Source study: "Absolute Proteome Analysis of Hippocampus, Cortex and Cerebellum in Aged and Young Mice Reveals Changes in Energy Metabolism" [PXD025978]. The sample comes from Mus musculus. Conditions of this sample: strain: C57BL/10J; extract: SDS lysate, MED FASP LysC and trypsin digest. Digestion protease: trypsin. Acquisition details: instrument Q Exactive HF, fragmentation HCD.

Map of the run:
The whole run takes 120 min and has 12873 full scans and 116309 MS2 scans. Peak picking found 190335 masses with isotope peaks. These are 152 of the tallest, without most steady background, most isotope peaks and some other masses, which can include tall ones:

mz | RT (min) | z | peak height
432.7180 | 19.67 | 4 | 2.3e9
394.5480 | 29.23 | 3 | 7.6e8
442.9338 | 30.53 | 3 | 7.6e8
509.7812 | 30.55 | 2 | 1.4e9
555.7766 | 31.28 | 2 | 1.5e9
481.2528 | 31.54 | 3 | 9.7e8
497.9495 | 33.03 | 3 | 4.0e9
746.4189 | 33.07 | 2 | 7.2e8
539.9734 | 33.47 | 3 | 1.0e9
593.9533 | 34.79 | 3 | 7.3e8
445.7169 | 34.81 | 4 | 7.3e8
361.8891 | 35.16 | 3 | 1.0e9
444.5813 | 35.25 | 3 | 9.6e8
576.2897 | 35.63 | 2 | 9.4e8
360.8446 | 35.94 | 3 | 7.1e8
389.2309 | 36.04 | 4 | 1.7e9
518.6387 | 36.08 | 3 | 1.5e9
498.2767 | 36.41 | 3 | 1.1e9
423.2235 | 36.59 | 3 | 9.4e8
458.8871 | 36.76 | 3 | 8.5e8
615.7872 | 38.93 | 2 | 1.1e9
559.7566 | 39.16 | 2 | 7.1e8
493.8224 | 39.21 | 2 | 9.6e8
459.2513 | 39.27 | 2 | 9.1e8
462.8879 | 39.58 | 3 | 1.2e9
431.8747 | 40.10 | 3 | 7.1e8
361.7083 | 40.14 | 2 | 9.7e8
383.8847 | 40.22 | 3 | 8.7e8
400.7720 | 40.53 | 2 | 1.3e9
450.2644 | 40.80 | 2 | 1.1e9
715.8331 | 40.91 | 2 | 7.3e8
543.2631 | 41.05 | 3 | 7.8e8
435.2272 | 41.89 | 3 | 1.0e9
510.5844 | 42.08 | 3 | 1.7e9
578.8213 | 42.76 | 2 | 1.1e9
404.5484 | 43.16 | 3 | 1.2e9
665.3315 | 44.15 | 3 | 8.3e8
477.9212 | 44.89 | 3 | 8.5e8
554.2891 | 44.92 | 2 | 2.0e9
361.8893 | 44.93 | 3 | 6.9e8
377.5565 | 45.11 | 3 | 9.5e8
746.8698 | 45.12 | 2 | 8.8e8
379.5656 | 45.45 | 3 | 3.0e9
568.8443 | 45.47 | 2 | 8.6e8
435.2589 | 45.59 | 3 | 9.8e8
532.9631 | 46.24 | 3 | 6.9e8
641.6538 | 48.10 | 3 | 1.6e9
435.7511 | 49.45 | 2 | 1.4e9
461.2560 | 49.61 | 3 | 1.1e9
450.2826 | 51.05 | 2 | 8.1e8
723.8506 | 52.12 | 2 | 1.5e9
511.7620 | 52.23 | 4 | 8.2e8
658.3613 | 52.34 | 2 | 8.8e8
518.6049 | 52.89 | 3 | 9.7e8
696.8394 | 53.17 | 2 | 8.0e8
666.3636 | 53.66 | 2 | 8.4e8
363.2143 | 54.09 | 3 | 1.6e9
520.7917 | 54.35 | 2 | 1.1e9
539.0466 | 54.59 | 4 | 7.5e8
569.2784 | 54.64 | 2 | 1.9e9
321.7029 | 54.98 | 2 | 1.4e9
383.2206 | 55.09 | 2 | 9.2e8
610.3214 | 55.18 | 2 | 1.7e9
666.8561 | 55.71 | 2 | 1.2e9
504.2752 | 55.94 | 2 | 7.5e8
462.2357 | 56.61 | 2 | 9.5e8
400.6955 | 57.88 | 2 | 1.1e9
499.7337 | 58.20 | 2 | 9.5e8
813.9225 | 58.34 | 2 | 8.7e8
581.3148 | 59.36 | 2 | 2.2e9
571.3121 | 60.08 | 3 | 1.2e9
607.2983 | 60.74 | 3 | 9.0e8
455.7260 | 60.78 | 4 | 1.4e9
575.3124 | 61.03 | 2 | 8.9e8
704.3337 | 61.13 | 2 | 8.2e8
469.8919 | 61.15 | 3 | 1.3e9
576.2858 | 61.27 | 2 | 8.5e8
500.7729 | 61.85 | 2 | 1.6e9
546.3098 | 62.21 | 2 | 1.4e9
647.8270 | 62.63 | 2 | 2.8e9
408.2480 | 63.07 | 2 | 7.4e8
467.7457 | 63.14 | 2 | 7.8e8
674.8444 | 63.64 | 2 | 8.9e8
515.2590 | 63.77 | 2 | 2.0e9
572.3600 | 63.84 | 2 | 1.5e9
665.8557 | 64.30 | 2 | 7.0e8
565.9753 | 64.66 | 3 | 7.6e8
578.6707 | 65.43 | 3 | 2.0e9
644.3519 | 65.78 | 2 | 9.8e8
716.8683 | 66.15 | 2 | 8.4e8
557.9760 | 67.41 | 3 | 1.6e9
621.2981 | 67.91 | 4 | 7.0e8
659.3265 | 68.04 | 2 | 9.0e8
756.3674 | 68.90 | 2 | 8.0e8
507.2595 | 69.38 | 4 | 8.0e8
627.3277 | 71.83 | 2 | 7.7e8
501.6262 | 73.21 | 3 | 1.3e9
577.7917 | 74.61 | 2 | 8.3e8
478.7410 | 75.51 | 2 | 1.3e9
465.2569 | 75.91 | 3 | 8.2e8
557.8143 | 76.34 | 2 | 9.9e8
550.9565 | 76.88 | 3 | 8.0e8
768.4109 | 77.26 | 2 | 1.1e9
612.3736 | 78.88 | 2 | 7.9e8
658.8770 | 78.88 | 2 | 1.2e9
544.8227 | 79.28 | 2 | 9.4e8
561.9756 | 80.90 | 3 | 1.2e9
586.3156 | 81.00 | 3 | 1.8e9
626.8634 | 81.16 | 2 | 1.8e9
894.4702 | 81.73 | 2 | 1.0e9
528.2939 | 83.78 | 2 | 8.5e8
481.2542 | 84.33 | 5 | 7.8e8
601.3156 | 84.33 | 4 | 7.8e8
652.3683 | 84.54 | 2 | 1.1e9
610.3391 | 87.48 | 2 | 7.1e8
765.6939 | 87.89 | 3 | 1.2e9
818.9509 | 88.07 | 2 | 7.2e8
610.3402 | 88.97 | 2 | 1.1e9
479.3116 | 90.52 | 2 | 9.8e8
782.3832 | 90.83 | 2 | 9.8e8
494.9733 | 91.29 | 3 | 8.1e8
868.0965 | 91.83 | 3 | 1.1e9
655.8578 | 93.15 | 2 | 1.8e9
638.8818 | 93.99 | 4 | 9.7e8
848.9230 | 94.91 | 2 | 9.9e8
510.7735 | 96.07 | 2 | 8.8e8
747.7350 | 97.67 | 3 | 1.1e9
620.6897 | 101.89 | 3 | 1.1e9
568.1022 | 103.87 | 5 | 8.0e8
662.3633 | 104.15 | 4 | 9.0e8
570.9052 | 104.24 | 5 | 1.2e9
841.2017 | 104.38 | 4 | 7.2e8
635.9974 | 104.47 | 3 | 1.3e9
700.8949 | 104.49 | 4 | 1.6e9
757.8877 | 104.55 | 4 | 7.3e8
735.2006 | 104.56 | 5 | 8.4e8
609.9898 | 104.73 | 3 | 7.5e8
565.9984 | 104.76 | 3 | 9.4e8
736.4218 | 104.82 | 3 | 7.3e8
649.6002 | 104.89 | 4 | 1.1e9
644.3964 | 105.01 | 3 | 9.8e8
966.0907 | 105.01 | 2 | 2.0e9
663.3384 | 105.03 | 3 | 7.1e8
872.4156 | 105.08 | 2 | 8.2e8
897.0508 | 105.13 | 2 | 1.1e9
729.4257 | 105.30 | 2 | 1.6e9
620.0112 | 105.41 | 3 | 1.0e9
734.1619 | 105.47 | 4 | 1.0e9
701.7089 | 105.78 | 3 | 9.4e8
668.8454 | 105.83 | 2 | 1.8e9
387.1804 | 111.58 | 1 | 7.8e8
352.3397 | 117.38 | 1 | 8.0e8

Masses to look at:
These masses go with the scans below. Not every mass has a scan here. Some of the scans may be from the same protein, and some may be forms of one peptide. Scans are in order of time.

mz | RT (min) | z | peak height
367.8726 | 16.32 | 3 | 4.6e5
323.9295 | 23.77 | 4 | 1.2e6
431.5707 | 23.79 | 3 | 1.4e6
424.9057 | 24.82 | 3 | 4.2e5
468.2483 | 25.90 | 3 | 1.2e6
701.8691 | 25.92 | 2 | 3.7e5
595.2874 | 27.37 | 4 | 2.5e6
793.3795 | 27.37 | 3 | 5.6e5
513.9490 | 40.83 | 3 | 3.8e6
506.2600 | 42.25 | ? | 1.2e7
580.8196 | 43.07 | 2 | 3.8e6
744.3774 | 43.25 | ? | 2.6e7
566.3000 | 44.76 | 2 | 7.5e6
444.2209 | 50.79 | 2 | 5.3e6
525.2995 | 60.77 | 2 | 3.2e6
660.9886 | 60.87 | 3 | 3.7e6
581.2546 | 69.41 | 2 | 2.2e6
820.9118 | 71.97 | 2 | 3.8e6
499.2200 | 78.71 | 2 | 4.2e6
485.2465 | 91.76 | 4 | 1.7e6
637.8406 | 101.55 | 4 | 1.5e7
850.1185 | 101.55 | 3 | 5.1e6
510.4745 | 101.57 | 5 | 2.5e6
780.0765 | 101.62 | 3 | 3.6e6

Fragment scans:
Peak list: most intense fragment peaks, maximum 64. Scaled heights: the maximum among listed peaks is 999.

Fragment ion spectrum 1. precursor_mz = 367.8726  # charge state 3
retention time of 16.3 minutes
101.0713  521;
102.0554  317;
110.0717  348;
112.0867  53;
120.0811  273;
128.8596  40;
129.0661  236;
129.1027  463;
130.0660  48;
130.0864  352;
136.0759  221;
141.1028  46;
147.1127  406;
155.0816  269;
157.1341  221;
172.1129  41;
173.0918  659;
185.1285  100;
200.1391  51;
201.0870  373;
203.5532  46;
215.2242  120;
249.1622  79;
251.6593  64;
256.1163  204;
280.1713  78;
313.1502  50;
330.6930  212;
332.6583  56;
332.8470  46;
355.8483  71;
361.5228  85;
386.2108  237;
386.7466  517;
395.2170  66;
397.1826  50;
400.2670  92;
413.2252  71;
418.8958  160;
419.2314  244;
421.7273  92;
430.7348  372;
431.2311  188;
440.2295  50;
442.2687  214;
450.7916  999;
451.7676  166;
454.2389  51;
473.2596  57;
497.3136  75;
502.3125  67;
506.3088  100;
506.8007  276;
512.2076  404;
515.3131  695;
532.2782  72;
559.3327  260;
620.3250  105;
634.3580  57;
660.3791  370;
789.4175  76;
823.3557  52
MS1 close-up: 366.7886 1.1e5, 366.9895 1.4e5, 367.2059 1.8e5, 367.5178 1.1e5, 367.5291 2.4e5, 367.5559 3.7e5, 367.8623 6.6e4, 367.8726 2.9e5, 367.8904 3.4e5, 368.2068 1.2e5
Shortlist:
  GALAETGAGARK (confidence 0.99)
Fragment matches: 147.11 y_1; 502.31 y_5; 251.66 y_5++; 559.33 y_6; 280.17 y_6++; 660.38 y_7; 330.69 y_7++; 789.42 y_8; 395.22 y_8++; 430.73 y_9++; 129.07 b_2; 129.10 y_1-H2O; 130.09 y_1-NH3; 386.21 y_8-H2O++; 421.73 y_9-H2O++; 101.07 a_2; 102.06 imm. E; 112.09 imm. R-NH3

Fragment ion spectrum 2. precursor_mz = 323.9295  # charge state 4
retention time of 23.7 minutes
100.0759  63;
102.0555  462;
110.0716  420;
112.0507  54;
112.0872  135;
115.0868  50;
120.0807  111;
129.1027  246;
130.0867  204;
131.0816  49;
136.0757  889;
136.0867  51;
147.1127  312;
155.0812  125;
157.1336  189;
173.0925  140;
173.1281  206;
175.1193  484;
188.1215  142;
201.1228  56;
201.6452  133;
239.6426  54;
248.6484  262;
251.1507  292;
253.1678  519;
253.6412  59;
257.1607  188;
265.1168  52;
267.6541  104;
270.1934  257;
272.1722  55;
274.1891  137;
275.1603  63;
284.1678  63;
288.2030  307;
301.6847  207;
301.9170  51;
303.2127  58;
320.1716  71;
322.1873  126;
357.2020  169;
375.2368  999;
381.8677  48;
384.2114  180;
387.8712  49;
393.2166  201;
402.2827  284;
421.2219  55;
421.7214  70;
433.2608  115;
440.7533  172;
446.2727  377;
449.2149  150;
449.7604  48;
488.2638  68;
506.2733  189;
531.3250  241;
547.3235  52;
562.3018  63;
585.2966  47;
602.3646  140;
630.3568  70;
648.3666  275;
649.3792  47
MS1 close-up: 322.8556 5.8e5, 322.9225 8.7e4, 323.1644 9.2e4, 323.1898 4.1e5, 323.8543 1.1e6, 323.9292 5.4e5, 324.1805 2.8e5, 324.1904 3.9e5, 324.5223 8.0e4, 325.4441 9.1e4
Shortlist:
  LRYEEAEVRK (confidence 0.99)
Fragment matches: 147.11 y_1; 303.21 y_2; 402.28 y_3; 201.65 y_3++; 531.33 y_4; 602.36 y_5; 301.68 y_5++; 270.19 b_2; 433.26 b_3; 562.30 b_4; 129.10 y_1-H2O; 130.09 y_1-NH3; 257.16 y_4-H2O++; 357.20 y_6-H2O++; 421.72 y_7-H2O++; 253.17 b_2-NH3; 449.21 internal RYE; 102.06 imm. E; 112.09 imm. R-NH3; 136.08 imm. Y
Probably co-isolated: ALHTTASLR, 3+, precursor 323.85. Ions: 175.12 y_1; 288.20 y_2; 322.19 b_3; 375.24 y_3; 446.27 y_4; 547.32 y_5; 648.37 y_6

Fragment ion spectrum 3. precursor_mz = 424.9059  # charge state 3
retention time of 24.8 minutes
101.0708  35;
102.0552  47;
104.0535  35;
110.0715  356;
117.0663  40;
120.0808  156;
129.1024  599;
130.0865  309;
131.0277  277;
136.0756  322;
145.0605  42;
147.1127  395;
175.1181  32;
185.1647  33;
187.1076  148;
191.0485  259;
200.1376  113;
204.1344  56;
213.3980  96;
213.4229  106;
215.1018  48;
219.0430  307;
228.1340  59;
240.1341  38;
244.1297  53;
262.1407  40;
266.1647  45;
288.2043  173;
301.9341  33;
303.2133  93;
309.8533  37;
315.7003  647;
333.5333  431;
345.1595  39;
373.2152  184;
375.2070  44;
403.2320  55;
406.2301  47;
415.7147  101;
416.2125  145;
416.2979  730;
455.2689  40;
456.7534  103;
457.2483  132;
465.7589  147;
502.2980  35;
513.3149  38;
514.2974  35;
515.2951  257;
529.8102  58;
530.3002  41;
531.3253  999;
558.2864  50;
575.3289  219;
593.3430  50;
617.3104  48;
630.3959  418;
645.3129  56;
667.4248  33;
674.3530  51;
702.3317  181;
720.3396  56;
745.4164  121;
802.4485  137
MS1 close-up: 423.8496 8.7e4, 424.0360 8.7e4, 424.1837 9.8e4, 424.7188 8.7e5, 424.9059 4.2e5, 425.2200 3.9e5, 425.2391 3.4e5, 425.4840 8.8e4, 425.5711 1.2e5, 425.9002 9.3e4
Shortlist:
  SGVVQNIGQRSK (confidence 0.99)
Fragment matches: 147.11 y_1; 575.33 y_5; 802.45 y_7; 465.76 y_8++; 515.30 y_9++; 593.34 y_11++; 145.06 b_2; 244.13 b_3; 129.10 y_1-H2O; 130.09 y_1-NH3; 373.22 y_3-NH3; 456.75 y_8-H2O++; 457.25 y_8-NH3++; 117.07 a_2; 101.07 imm. Q
Probably co-isolated: CDVDIRK, 2+, precursor 424.72. Ions: 219.04 b_2; 303.21 y_2; 416.30 y_3; 531.33 y_4; 630.40 y_5; 745.42 y_6

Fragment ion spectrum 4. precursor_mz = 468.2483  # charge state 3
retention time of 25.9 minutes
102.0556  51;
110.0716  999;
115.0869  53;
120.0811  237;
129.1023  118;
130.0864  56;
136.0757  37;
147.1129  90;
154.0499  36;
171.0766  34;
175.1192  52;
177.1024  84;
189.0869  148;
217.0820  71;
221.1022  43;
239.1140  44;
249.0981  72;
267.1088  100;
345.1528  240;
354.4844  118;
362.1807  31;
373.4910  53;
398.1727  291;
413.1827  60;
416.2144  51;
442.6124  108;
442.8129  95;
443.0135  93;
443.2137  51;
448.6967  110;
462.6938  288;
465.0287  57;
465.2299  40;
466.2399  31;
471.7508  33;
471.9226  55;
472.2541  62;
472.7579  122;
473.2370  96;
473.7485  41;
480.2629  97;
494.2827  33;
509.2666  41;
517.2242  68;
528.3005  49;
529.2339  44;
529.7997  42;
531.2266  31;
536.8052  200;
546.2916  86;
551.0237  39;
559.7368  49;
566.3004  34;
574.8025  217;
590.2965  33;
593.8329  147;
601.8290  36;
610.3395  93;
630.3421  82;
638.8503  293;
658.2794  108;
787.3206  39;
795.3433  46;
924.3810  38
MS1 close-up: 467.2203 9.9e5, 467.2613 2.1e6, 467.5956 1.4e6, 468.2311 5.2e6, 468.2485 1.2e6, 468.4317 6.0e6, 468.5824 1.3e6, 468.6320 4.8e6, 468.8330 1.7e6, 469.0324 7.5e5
Shortlist:
  SEGAAAAERGAITAK (confidence 0.90)
Fragment matches: 147.11 y_1; 494.28 y_10++; 529.80 y_11++; 593.83 y_13++; 217.08 b_2; 129.10 y_1-H2O; 130.09 y_1-NH3; 189.09 a_2; 102.06 imm. E

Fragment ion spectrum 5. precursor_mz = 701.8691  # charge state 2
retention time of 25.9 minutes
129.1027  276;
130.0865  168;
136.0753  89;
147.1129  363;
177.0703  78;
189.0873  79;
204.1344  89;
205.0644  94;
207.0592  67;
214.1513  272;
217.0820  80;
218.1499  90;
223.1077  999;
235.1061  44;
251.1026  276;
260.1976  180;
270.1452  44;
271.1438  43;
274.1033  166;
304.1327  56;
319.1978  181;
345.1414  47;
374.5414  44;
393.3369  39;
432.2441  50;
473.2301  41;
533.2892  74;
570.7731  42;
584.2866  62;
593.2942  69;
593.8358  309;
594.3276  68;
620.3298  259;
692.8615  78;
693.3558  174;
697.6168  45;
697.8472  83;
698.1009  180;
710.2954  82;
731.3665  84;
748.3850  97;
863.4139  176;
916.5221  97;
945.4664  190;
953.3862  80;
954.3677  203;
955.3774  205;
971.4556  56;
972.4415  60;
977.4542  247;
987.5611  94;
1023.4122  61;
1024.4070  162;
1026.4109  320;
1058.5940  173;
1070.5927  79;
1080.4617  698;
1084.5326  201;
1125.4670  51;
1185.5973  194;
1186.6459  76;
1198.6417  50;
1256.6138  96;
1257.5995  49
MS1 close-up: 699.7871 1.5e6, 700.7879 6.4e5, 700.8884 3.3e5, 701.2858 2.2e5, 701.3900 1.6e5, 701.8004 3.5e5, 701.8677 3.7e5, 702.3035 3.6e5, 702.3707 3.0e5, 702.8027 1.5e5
The same neutral mass as scan 4, at another charge and at about the same time. Shared peaks include scan 4's b_2, y_1 and y_13++.
Shortlist:
  SEGAAAAERGAITAK (confidence 0.99)
Fragment matches: 147.11 y_1; 218.15 y_2; 319.20 y_3; 916.52 y_9; 987.56 y_10; 1058.59 y_11; 1186.65 y_13; 593.84 y_13++; 217.08 b_2; 274.10 b_3; 345.14 b_4; 971.46 b_11; 1084.53 b_12; 1185.60 b_13; 593.29 b_13++; 1256.61 b_14; 129.10 y_1-H2O; 130.09 y_1-NH3; 584.29 b_13-H2O++; 189.09 a_2; 692.86 parent-H2O++; 693.36 parent-NH3++

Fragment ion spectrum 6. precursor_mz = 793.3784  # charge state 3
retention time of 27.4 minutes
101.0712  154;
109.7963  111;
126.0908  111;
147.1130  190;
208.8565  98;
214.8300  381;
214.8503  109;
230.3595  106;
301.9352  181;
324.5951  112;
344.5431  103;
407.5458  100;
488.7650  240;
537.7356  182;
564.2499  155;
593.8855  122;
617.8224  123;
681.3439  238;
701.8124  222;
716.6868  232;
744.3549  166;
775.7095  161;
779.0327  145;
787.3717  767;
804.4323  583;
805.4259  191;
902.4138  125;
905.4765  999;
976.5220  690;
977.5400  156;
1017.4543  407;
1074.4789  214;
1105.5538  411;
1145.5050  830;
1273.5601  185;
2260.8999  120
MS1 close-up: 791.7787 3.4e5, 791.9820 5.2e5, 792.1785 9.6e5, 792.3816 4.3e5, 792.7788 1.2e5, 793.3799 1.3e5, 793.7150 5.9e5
Shortlist:
  TEDRELSADGAQEATGTQRQSK (confidence 0.90)
Fragment matches: 147.11 y_1; 804.43 y_7; 905.48 y_8; 976.52 y_9; 488.77 y_9++; 1105.55 y_10; 681.34 y_13++; 716.69 y_20+++; 744.35 b_6; 902.41 b_8; 1017.45 b_9; 1074.48 b_10; 537.74 b_10++; 1145.51 b_11; 1273.56 b_12; 701.81 b_13++; 564.25 b_11-H2O++; 787.37 parent-H2O+++; 101.07 imm. Q

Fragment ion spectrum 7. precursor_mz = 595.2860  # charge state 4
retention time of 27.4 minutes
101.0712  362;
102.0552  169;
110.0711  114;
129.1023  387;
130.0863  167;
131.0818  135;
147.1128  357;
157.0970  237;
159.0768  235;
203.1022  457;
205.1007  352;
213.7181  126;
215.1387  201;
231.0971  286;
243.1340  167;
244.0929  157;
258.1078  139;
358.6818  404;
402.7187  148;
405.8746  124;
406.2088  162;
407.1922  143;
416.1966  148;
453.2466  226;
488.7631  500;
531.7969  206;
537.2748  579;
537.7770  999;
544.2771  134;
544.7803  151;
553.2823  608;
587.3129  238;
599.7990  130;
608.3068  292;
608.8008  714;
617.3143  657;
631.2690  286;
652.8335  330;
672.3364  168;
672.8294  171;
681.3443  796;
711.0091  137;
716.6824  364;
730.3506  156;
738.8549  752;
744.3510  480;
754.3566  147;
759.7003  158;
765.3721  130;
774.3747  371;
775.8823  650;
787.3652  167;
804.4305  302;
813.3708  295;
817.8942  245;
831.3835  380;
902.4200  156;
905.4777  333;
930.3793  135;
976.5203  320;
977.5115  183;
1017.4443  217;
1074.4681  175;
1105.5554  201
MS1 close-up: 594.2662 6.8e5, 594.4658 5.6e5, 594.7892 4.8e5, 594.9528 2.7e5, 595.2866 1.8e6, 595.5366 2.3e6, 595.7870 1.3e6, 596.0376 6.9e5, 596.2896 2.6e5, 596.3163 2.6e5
The same neutral mass as scan 6, in a different charge state and at about the same time. Shared peaks include that scan's y_1, y_7, y_8, y_9, y_9++, y_10, y_13++ and y_20+++.
Shortlist:
  TEDRELSADGAQEATGTQRQSK (confidence 0.99)
Fragment matches: 147.11 y_1; 804.43 y_7; 402.72 y_7++; 905.48 y_8; 453.25 y_8++; 976.52 y_9; 488.76 y_9++; 1105.56 y_10; 553.28 y_10++; 617.31 y_11++; 652.83 y_12++; 681.34 y_13++; 738.85 y_14++; 774.37 y_15++; 817.89 y_16++; 716.68 y_20+++; 759.70 y_21+++; 231.10 b_2; 631.27 b_5; 744.35 b_6; 831.38 b_7; 416.20 b_7++; 902.42 b_8; 1017.44 b_9; 1074.47 b_10; 129.10 y_1-H2O; 130.09 y_1-NH3; 544.28 y_10-H2O++; 608.31 y_11-H2O++; 608.80 y_11-NH3++; 672.34 y_13-H2O++; 672.83 y_13-NH3++; 730.35 y_14-NH3++; 765.37 y_15-H2O++; 813.37 b_7-H2O; 407.19 b_7-H2O++; 203.10 a_2; 131.08 internal SA-CO; 159.08 internal SA; 215.14 internal EL-CO; 243.13 internal EL; 244.09 internal ADG; 258.11 internal QE; 101.07 imm. Q; 102.06 imm. E; 544.78 y_10-H2O++ iso1

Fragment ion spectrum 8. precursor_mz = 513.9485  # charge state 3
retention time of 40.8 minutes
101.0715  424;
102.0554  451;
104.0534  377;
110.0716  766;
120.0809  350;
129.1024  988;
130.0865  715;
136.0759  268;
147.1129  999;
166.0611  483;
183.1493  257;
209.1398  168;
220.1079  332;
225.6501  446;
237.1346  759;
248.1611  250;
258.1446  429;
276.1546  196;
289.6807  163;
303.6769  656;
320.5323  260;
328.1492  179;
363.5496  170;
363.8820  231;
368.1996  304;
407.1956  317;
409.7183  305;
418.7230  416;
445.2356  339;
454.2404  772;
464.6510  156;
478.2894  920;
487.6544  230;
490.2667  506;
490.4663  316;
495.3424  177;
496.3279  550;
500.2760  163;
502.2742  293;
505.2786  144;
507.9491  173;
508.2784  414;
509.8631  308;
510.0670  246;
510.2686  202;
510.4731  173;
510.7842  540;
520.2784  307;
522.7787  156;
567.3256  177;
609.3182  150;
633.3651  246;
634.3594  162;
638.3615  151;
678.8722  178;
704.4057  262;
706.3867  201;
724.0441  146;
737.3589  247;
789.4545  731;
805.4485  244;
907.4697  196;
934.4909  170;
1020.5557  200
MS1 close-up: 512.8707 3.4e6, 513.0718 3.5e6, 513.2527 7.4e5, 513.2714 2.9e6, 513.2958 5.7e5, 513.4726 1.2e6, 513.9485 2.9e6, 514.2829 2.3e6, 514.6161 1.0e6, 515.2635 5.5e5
Shortlist:
  ARIHQETALLMEK (confidence 0.99)
Fragment matches: 147.11 y_1; 276.15 y_2; 407.20 y_3; 520.28 y_4; 633.37 y_5; 704.41 y_6; 805.45 y_7; 934.49 y_8; 490.27 y_12+++; 478.29 b_4; 303.68 b_5++; 368.20 b_6++; 418.72 b_7++; 907.47 b_8; 454.24 b_8++; 1020.56 b_9; 510.78 b_9++; 567.33 b_10++; 129.10 y_1-H2O; 130.09 y_1-NH3; 258.14 y_2-H2O; 502.27 y_4-H2O; 522.78 y_9-H2O++; 409.72 b_7-H2O++; 445.24 b_8-H2O++; 507.95 parent-H2O+++; 508.28 parent-NH3+++; 101.07 imm. Q; 102.06 imm. E; 104.05 imm. M; 110.07 imm. H

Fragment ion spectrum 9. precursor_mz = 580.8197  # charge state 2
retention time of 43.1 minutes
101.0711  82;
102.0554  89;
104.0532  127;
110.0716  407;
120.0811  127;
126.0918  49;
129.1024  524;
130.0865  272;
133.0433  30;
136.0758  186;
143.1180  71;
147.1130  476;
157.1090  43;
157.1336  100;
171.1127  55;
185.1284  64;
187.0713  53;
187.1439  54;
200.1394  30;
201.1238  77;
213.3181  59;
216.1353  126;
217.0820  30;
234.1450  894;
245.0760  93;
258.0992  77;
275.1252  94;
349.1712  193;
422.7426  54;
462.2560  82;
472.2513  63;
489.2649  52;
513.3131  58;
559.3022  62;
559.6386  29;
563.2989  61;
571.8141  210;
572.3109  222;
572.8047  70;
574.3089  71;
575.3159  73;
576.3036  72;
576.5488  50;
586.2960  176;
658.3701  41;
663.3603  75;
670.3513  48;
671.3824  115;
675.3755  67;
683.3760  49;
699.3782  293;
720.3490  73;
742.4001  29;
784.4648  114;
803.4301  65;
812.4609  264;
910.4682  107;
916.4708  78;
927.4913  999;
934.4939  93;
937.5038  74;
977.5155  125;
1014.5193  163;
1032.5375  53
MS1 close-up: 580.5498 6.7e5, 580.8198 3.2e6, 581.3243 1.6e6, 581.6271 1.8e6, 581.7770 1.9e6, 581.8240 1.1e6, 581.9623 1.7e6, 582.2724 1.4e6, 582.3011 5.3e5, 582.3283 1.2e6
Shortlist:
  RSVENLLDSK (confidence 0.99)
Fragment matches: 147.11 y_1; 234.15 y_2; 349.17 y_3; 462.26 y_4; 472.25 b_4; 586.30 b_5; 699.38 b_6; 812.46 b_7; 927.49 b_8; 1014.52 b_9; 129.10 y_1-H2O; 130.09 y_1-NH3; 216.14 y_2-H2O; 910.47 b_8-NH3; 671.38 a_6; 784.46 a_7; 571.81 parent-H2O++; 102.06 imm. E; 572.31 parent-H2O++ iso1

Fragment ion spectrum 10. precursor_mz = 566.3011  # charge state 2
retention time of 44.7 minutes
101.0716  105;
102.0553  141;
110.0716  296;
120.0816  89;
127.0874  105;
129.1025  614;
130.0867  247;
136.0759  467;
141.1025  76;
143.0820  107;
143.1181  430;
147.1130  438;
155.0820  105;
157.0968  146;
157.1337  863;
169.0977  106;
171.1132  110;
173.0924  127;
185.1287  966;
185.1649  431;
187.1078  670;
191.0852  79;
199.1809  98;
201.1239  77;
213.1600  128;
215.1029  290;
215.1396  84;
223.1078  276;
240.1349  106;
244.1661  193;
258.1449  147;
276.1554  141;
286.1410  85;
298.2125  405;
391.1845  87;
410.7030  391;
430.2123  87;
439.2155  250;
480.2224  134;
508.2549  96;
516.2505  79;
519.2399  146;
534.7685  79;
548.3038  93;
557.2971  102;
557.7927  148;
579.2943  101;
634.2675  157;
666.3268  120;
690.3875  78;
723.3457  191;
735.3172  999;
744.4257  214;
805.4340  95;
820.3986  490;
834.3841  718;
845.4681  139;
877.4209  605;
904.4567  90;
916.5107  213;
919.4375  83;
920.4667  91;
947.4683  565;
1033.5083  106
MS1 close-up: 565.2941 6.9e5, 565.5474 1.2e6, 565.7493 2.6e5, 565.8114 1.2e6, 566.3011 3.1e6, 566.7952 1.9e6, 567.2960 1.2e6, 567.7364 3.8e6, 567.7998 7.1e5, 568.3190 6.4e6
Shortlist:
  ALLVTDQDEK (confidence 0.99)
Fragment matches: 147.11 y_1; 276.16 y_2; 391.18 y_3; 519.24 y_4; 634.27 y_5; 735.32 y_6; 834.38 y_7; 947.47 y_8; 185.13 b_2; 298.21 b_3; 129.10 y_1-H2O; 130.09 y_1-NH3; 258.14 y_2-H2O; 157.13 a_2; 557.30 parent-H2O++; 101.07 imm. Q; 102.06 imm. E

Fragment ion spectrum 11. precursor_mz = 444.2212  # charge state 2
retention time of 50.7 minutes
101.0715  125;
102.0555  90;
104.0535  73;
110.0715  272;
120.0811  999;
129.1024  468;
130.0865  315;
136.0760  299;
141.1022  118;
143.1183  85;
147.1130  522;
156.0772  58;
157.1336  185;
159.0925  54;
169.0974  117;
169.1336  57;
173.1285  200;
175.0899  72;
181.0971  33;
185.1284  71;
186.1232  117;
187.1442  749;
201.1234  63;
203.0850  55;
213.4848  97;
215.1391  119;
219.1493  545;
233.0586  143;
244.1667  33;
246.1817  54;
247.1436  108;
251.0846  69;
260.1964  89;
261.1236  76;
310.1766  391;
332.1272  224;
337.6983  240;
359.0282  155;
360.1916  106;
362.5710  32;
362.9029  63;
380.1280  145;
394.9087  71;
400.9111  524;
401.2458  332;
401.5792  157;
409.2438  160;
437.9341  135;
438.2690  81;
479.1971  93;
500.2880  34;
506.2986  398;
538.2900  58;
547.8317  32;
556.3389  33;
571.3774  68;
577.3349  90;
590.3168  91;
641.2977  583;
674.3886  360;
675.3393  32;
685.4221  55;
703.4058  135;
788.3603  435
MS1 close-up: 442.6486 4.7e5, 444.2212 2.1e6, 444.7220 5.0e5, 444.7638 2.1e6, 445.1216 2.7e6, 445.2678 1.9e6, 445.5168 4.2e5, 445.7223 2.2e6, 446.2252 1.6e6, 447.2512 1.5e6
Shortlist:
  VFCEVYK (confidence 0.99)
Fragment matches: 147.11 y_1; 310.18 y_2; 409.24 y_3; 538.29 y_4; 641.30 y_5; 788.36 y_6; 247.14 b_2; 479.20 b_4; 129.10 y_1-H2O; 130.09 y_1-NH3; 219.15 a_2; 332.13 internal CEV; 380.13 internal FCE; 102.06 imm. E; 120.08 imm. F; 136.08 imm. Y

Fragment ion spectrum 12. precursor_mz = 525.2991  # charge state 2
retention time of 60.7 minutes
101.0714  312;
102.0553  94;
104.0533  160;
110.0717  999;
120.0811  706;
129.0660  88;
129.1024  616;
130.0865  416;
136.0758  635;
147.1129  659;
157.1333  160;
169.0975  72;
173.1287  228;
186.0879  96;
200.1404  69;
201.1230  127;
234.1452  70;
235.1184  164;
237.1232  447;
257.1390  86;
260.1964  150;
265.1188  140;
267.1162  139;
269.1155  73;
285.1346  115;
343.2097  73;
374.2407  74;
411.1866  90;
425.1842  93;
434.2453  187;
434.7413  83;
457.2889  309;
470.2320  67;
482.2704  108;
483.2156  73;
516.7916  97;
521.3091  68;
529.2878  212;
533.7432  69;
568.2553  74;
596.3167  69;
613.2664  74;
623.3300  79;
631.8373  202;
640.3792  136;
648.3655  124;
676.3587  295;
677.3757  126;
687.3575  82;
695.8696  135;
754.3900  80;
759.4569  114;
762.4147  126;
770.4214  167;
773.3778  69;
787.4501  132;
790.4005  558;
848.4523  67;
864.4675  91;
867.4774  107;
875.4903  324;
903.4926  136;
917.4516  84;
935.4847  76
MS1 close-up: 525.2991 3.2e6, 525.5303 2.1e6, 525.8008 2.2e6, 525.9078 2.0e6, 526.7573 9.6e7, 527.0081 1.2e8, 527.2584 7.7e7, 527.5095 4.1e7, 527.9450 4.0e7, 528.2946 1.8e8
Shortlist:
  RSVWFNLK (confidence 0.85)
  none of these (confidence 0.15)
Fragment matches: 147.11 y_1; 260.20 y_2; 374.24 y_3; 521.31 y_4; 343.21 b_3; 529.29 b_4; 676.36 b_5; 790.40 b_6; 903.49 b_7; 129.10 y_1-H2O; 130.09 y_1-NH3; 773.38 b_6-NH3; 648.37 a_5; 875.49 a_7; 120.08 imm. F

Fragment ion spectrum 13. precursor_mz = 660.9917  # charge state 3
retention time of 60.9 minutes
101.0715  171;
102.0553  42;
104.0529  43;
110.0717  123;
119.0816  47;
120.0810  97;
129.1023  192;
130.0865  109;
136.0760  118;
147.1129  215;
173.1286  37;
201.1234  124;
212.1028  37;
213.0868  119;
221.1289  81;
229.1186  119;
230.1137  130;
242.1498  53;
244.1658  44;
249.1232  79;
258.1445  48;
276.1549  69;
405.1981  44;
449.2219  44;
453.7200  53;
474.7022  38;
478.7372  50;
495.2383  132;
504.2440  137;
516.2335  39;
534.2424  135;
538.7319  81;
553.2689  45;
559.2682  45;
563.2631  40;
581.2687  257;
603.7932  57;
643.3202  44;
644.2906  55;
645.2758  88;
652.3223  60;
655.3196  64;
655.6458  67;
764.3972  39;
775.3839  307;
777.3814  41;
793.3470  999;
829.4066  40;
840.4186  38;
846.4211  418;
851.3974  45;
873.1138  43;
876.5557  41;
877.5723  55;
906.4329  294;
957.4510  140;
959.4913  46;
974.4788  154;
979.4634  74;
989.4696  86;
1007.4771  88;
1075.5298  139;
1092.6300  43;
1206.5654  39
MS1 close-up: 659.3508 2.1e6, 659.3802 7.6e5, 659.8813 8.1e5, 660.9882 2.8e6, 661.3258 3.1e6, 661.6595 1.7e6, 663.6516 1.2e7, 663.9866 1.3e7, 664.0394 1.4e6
Shortlist:
  RSYSSPDITQALQEEEK (confidence 0.99)
Fragment matches: 147.11 y_1; 276.15 y_2; 405.20 y_3; 534.24 y_4; 775.38 y_6; 846.42 y_7; 974.48 y_8; 1075.53 y_9; 652.32 y_11++; 581.27 b_5; 793.35 b_7; 906.43 b_8; 453.72 b_8++; 1007.48 b_9; 504.24 b_9++; 1206.57 b_11; 603.79 b_11++; 129.10 y_1-H2O; 130.09 y_1-NH3; 258.14 y_2-H2O; 516.23 y_4-H2O; 644.29 y_5-H2O; 645.28 y_5-NH3; 957.45 y_8-NH3; 478.74 y_8-H2O++; 643.32 y_11-H2O++; 563.26 b_5-H2O; 989.47 b_9-H2O; 495.24 b_9-H2O++; 559.27 b_10-H2O++; 655.32 parent-NH3+++; 201.12 internal DI-CO; 212.10 internal TQ-H2O; 213.09 internal PD; 229.12 internal DI; 230.11 internal TQ; 242.15 internal LQ; 101.07 imm. Q; 102.06 imm. E; 136.08 imm. Y

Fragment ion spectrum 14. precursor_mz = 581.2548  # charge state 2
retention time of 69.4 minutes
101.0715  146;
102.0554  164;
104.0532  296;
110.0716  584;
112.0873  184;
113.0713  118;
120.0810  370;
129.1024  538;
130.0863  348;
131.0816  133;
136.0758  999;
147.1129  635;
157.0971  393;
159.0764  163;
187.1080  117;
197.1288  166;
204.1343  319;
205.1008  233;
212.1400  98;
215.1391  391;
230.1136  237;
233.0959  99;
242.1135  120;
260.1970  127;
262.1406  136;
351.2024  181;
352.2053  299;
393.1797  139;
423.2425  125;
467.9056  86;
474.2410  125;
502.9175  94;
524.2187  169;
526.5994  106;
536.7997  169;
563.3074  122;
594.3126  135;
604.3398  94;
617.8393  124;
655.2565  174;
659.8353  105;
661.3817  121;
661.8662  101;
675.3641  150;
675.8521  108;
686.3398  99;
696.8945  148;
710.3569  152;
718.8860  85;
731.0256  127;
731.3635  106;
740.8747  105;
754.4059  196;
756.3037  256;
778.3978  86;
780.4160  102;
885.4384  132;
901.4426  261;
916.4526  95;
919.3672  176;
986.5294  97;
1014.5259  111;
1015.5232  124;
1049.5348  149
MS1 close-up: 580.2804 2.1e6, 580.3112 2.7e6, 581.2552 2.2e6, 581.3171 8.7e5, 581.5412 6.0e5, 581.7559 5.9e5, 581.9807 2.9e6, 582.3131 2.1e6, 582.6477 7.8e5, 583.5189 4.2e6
Shortlist:
  ELYTMMMDK (confidence 0.99)
Fragment matches: 147.11 y_1; 262.14 y_2; 393.18 y_3; 524.22 y_4; 655.26 y_5; 756.30 y_6; 919.37 y_7; 129.10 y_1-H2O; 130.09 y_1-NH3; 102.06 a_1; 215.14 a_2; 104.05 imm. M; 136.08 imm. Y

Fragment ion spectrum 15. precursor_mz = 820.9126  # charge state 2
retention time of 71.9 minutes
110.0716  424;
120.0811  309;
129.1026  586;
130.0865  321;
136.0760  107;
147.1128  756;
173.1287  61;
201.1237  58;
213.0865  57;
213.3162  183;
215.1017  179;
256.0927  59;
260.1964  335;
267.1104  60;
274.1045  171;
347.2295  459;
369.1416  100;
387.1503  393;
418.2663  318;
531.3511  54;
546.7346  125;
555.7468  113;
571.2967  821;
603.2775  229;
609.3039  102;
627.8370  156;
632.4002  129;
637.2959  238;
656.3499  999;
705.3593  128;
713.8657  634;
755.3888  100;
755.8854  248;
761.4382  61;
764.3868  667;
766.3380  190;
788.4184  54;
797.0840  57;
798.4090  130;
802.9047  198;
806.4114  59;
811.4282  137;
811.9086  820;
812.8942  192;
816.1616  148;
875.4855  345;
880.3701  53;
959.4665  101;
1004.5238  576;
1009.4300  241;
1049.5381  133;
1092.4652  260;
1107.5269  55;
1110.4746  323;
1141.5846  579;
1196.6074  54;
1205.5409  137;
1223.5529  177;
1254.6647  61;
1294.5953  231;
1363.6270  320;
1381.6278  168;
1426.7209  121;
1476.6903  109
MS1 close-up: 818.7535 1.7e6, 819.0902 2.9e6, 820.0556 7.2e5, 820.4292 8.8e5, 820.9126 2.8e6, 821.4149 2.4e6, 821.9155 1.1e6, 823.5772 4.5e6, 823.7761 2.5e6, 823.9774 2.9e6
Shortlist:
  [+42.0106]-ATDGLHENETLASLK (confidence 0.99)
Fragment matches: 147.11 y_1; 260.20 y_2; 347.23 y_3; 418.27 y_4; 531.35 y_5; 632.40 y_6; 761.44 y_7; 875.49 y_8; 1004.52 y_9; 1141.58 y_10; 571.30 y_10++; 1254.66 y_11; 627.84 y_11++; 656.35 y_12++; 1426.72 y_13; 713.87 y_13++; 764.39 y_14++; 215.10 b_2; 387.15 b_4; 637.30 b_6; 766.34 b_7; 880.37 b_8; 1009.43 b_9; 1110.47 b_10; 555.75 b_10++; 1223.55 b_11; 1294.60 b_12; 1381.63 b_13; 129.10 y_1-H2O; 130.09 y_1-NH3; 705.36 y_13-NH3++; 755.39 y_14-H2O++; 369.14 b_4-H2O; 1092.47 b_10-H2O; 546.73 b_10-H2O++; 1205.54 b_11-H2O; 603.28 b_11-H2O++; 1363.63 b_13-H2O; 1476.69 b_14-H2O; 609.30 a_6; 811.91 parent-H2O++; 173.13 internal SL-CO; 201.12 internal SL; 256.09 internal TDG-H2O; 267.11 internal HE; 274.10 internal TDG; 110.07 imm. H

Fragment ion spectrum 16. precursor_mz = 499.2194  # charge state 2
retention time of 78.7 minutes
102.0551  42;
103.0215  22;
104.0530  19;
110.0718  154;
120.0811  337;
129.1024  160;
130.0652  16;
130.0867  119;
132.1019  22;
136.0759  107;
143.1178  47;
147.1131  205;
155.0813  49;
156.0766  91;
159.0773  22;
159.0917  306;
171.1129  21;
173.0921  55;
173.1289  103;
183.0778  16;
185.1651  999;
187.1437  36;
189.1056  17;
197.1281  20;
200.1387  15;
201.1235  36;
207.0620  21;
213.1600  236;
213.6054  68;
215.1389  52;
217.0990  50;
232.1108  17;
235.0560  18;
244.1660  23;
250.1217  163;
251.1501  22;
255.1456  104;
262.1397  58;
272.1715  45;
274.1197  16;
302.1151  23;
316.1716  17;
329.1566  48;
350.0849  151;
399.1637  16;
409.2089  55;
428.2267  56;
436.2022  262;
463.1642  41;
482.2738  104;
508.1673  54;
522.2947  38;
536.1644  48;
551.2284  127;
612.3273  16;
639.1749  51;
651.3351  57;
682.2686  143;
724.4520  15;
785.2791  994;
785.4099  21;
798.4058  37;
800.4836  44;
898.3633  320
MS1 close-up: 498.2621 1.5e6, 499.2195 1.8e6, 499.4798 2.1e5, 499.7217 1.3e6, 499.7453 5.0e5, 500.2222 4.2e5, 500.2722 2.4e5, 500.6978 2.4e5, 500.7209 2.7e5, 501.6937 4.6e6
Shortlist:
  VLCMDWCK (confidence 0.99)
Fragment matches: 147.11 y_1; 250.12 y_2; 436.20 y_3; 551.23 y_4; 682.27 y_5; 785.28 y_6; 898.36 y_7; 213.16 b_2; 316.17 b_3; 129.10 y_1-H2O; 130.09 y_1-NH3; 232.11 y_2-H2O; 185.17 a_2; 189.11 internal LC-CO; 207.06 internal CM-CO; 217.10 internal LC; 235.06 internal CM; 274.12 internal DW-CO; 302.12 internal DW; 350.08 internal CMD; 536.16 internal CMDW; 104.05 imm. M; 159.09 imm. W

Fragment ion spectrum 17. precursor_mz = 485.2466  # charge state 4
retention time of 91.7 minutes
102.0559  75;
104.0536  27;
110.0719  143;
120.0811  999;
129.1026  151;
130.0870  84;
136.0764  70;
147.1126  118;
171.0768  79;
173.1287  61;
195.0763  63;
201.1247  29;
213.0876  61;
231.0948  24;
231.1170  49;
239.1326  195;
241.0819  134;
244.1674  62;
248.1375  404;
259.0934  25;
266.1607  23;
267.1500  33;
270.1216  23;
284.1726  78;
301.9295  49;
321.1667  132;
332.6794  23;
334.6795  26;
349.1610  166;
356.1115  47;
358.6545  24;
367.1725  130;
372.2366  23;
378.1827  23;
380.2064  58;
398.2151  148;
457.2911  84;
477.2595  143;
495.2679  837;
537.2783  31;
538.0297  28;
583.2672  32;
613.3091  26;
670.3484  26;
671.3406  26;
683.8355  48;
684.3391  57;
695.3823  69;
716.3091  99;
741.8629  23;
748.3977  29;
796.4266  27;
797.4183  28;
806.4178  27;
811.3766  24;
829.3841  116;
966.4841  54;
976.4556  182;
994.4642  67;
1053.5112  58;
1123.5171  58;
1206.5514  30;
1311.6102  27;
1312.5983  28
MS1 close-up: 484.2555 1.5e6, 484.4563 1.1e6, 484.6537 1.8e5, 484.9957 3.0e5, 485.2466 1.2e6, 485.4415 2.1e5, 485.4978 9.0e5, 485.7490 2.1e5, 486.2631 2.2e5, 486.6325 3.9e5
Shortlist: no reliable match

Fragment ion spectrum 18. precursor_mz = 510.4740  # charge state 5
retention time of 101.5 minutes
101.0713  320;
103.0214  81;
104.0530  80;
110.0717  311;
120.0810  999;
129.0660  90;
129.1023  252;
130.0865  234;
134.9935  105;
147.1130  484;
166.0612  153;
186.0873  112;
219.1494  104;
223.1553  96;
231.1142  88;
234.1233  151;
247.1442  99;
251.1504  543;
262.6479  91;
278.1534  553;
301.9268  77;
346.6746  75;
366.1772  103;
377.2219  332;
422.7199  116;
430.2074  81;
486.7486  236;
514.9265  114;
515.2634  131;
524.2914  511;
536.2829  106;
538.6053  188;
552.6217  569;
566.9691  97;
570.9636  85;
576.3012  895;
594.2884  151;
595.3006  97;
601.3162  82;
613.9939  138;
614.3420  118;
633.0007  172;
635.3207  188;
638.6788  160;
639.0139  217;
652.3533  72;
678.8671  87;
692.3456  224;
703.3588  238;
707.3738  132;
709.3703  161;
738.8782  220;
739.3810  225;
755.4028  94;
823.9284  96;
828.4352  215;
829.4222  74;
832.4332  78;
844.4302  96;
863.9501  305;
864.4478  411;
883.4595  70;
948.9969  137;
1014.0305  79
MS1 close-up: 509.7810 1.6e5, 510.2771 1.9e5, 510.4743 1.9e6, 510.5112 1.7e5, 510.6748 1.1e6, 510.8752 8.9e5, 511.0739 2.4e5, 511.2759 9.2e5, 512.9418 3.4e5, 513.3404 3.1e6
Shortlist:
  LHDVELHQVAERVEALGQFVMK (confidence 0.99)
Fragment matches: 147.11 y_1; 278.15 y_2; 377.22 y_3; 524.29 y_4; 262.65 y_4++; 652.35 y_5; 709.37 y_6; 251.15 b_2; 366.18 b_3; 594.29 b_5; 707.37 b_6; 844.43 b_7; 422.72 b_7++; 486.75 b_8++; 536.28 b_9++; 828.44 b_14++; 552.62 b_14+++; 863.95 b_15++; 576.30 b_15+++; 613.99 b_16+++; 949.00 b_17++; 633.00 b_17+++; 129.10 y_1-H2O; 130.09 y_1-NH3; 635.32 y_5-NH3; 692.35 y_6-NH3; 346.67 y_6-NH3++; 223.16 a_2; 186.09 internal GQ; 219.15 internal FV-CO; 231.11 internal VM; 247.14 internal FV; 101.07 imm. Q; 104.05 imm. M; 110.07 imm. H; 120.08 imm. F; 864.45 b_15++ iso1

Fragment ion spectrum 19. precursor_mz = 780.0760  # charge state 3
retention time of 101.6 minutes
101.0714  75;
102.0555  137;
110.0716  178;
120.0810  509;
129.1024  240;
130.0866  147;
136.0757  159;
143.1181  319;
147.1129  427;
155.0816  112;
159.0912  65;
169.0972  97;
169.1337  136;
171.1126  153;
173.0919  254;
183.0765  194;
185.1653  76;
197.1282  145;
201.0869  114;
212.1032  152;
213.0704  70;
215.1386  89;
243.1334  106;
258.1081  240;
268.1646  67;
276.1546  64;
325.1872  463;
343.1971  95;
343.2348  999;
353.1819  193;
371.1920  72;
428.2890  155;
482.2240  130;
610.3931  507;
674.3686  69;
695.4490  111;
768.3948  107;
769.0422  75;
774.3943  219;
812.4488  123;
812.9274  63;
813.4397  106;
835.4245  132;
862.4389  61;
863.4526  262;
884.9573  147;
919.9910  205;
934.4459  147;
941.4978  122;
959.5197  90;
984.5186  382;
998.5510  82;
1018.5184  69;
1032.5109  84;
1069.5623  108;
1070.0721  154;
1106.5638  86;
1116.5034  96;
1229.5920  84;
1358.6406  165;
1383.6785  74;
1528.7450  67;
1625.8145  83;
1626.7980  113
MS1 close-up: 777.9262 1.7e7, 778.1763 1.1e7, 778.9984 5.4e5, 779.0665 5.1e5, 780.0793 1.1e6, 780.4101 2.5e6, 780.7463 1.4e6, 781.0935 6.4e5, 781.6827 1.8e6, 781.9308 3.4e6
Shortlist:
  EAGIEITFRQSFFSDPAVPVK (confidence 0.99)
Fragment matches: 147.11 y_1; 343.23 y_3; 610.39 y_6; 812.45 y_8; 959.52 y_9; 812.93 y_14++; 863.45 y_15++; 919.99 y_16++; 984.52 y_17++; 1069.56 y_19++; 201.09 b_2; 258.11 b_3; 371.19 b_4; 129.10 y_1-H2O; 130.09 y_1-NH3; 183.08 b_2-H2O; 353.18 b_4-H2O; 482.22 b_5-H2O; 102.06 a_1; 173.09 a_2; 343.20 a_4; 774.39 parent-NH3+++; 143.12 internal GI-CO; 169.10 internal PA; 169.13 internal VP-CO; 171.11 internal GI; 197.13 internal VP; 215.14 internal IT; 243.13 internal IE; 268.16 internal PAV; 101.07 imm. Q; 120.08 imm. F; 1070.07 y_19++ iso1

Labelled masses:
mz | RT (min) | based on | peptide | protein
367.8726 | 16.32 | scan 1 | GALAETGAGARK | Mrps5
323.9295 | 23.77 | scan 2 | LRYEEAEVRK | Usp8
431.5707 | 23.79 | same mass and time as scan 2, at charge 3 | LRYEEAEVRK | Usp8
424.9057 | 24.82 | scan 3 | SGVVQNIGQRSK | Mrps5
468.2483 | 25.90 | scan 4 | SEGAAAAERGAITAK | Usp8
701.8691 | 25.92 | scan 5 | SEGAAAAERGAITAK | Usp8
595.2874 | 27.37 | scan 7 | TEDRELSADGAQEATGTQRQSK | Usp8
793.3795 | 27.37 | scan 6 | TEDRELSADGAQEATGTQRQSK | Usp8
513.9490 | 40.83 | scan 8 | ARIHQETALLMEK | Usp8
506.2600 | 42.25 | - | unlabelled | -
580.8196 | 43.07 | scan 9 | RSVENLLDSK | Usp8
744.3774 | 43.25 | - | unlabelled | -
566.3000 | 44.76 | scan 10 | ALLVTDQDEK | Usp8
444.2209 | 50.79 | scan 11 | VFCEVYK | Gabbr1
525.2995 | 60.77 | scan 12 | RSVWFNLK | Mrps5
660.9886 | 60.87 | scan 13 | RSYSSPDITQALQEEEK | Usp8
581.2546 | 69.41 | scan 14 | ELYTMMMDK | Usp8
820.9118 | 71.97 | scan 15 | [+42.0106]-ATDGLHENETLASLK | Gnb5
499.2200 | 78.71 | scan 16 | VLCMDWCK | Gnb5
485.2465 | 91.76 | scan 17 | unlabelled | -
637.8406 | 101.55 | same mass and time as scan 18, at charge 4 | LHDVELHQVAERVEALGQFVMK | Gnb5
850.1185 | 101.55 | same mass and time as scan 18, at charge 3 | LHDVELHQVAERVEALGQFVMK | Gnb5
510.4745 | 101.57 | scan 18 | LHDVELHQVAERVEALGQFVMK | Gnb5
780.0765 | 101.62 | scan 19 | EAGIEITFRQSFFSDPAVPVK | Gabbr1

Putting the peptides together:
- Scans 1, 3 and 12: 3 peptides of Small ribosomal subunit protein uS5m (Mrps5, Q99N87). These scans cover residues 103-114, 153-164 and 421-428 of its 432 residues.
- Scans 2, 4, 5, 6, 7, 8, 9, 10, 13 and 14: 8 peptides of Ubiquitin carboxyl-terminal hydrolase 8 (Usp8, Q80U87). These scans cover residues 111-120, 152-161, 172-195, 362-371, 457-469, 529-550 and 677-693 of its 1080 residues.
- Scans 11 and 19: 2 peptides of Gamma-aminobutyric acid type B receptor subunit 1 (Gabbr1, Q9WV18). These scans cover residues 331-351 and 373-379 of its 960 residues.
- Scans 15, 16 and 18: 3 peptides of Guanine nucleotide-binding protein subunit beta-5 (Gnb5, P62881). These scans cover residues 44-58, 75-96 and 108-115 of its 395 residues.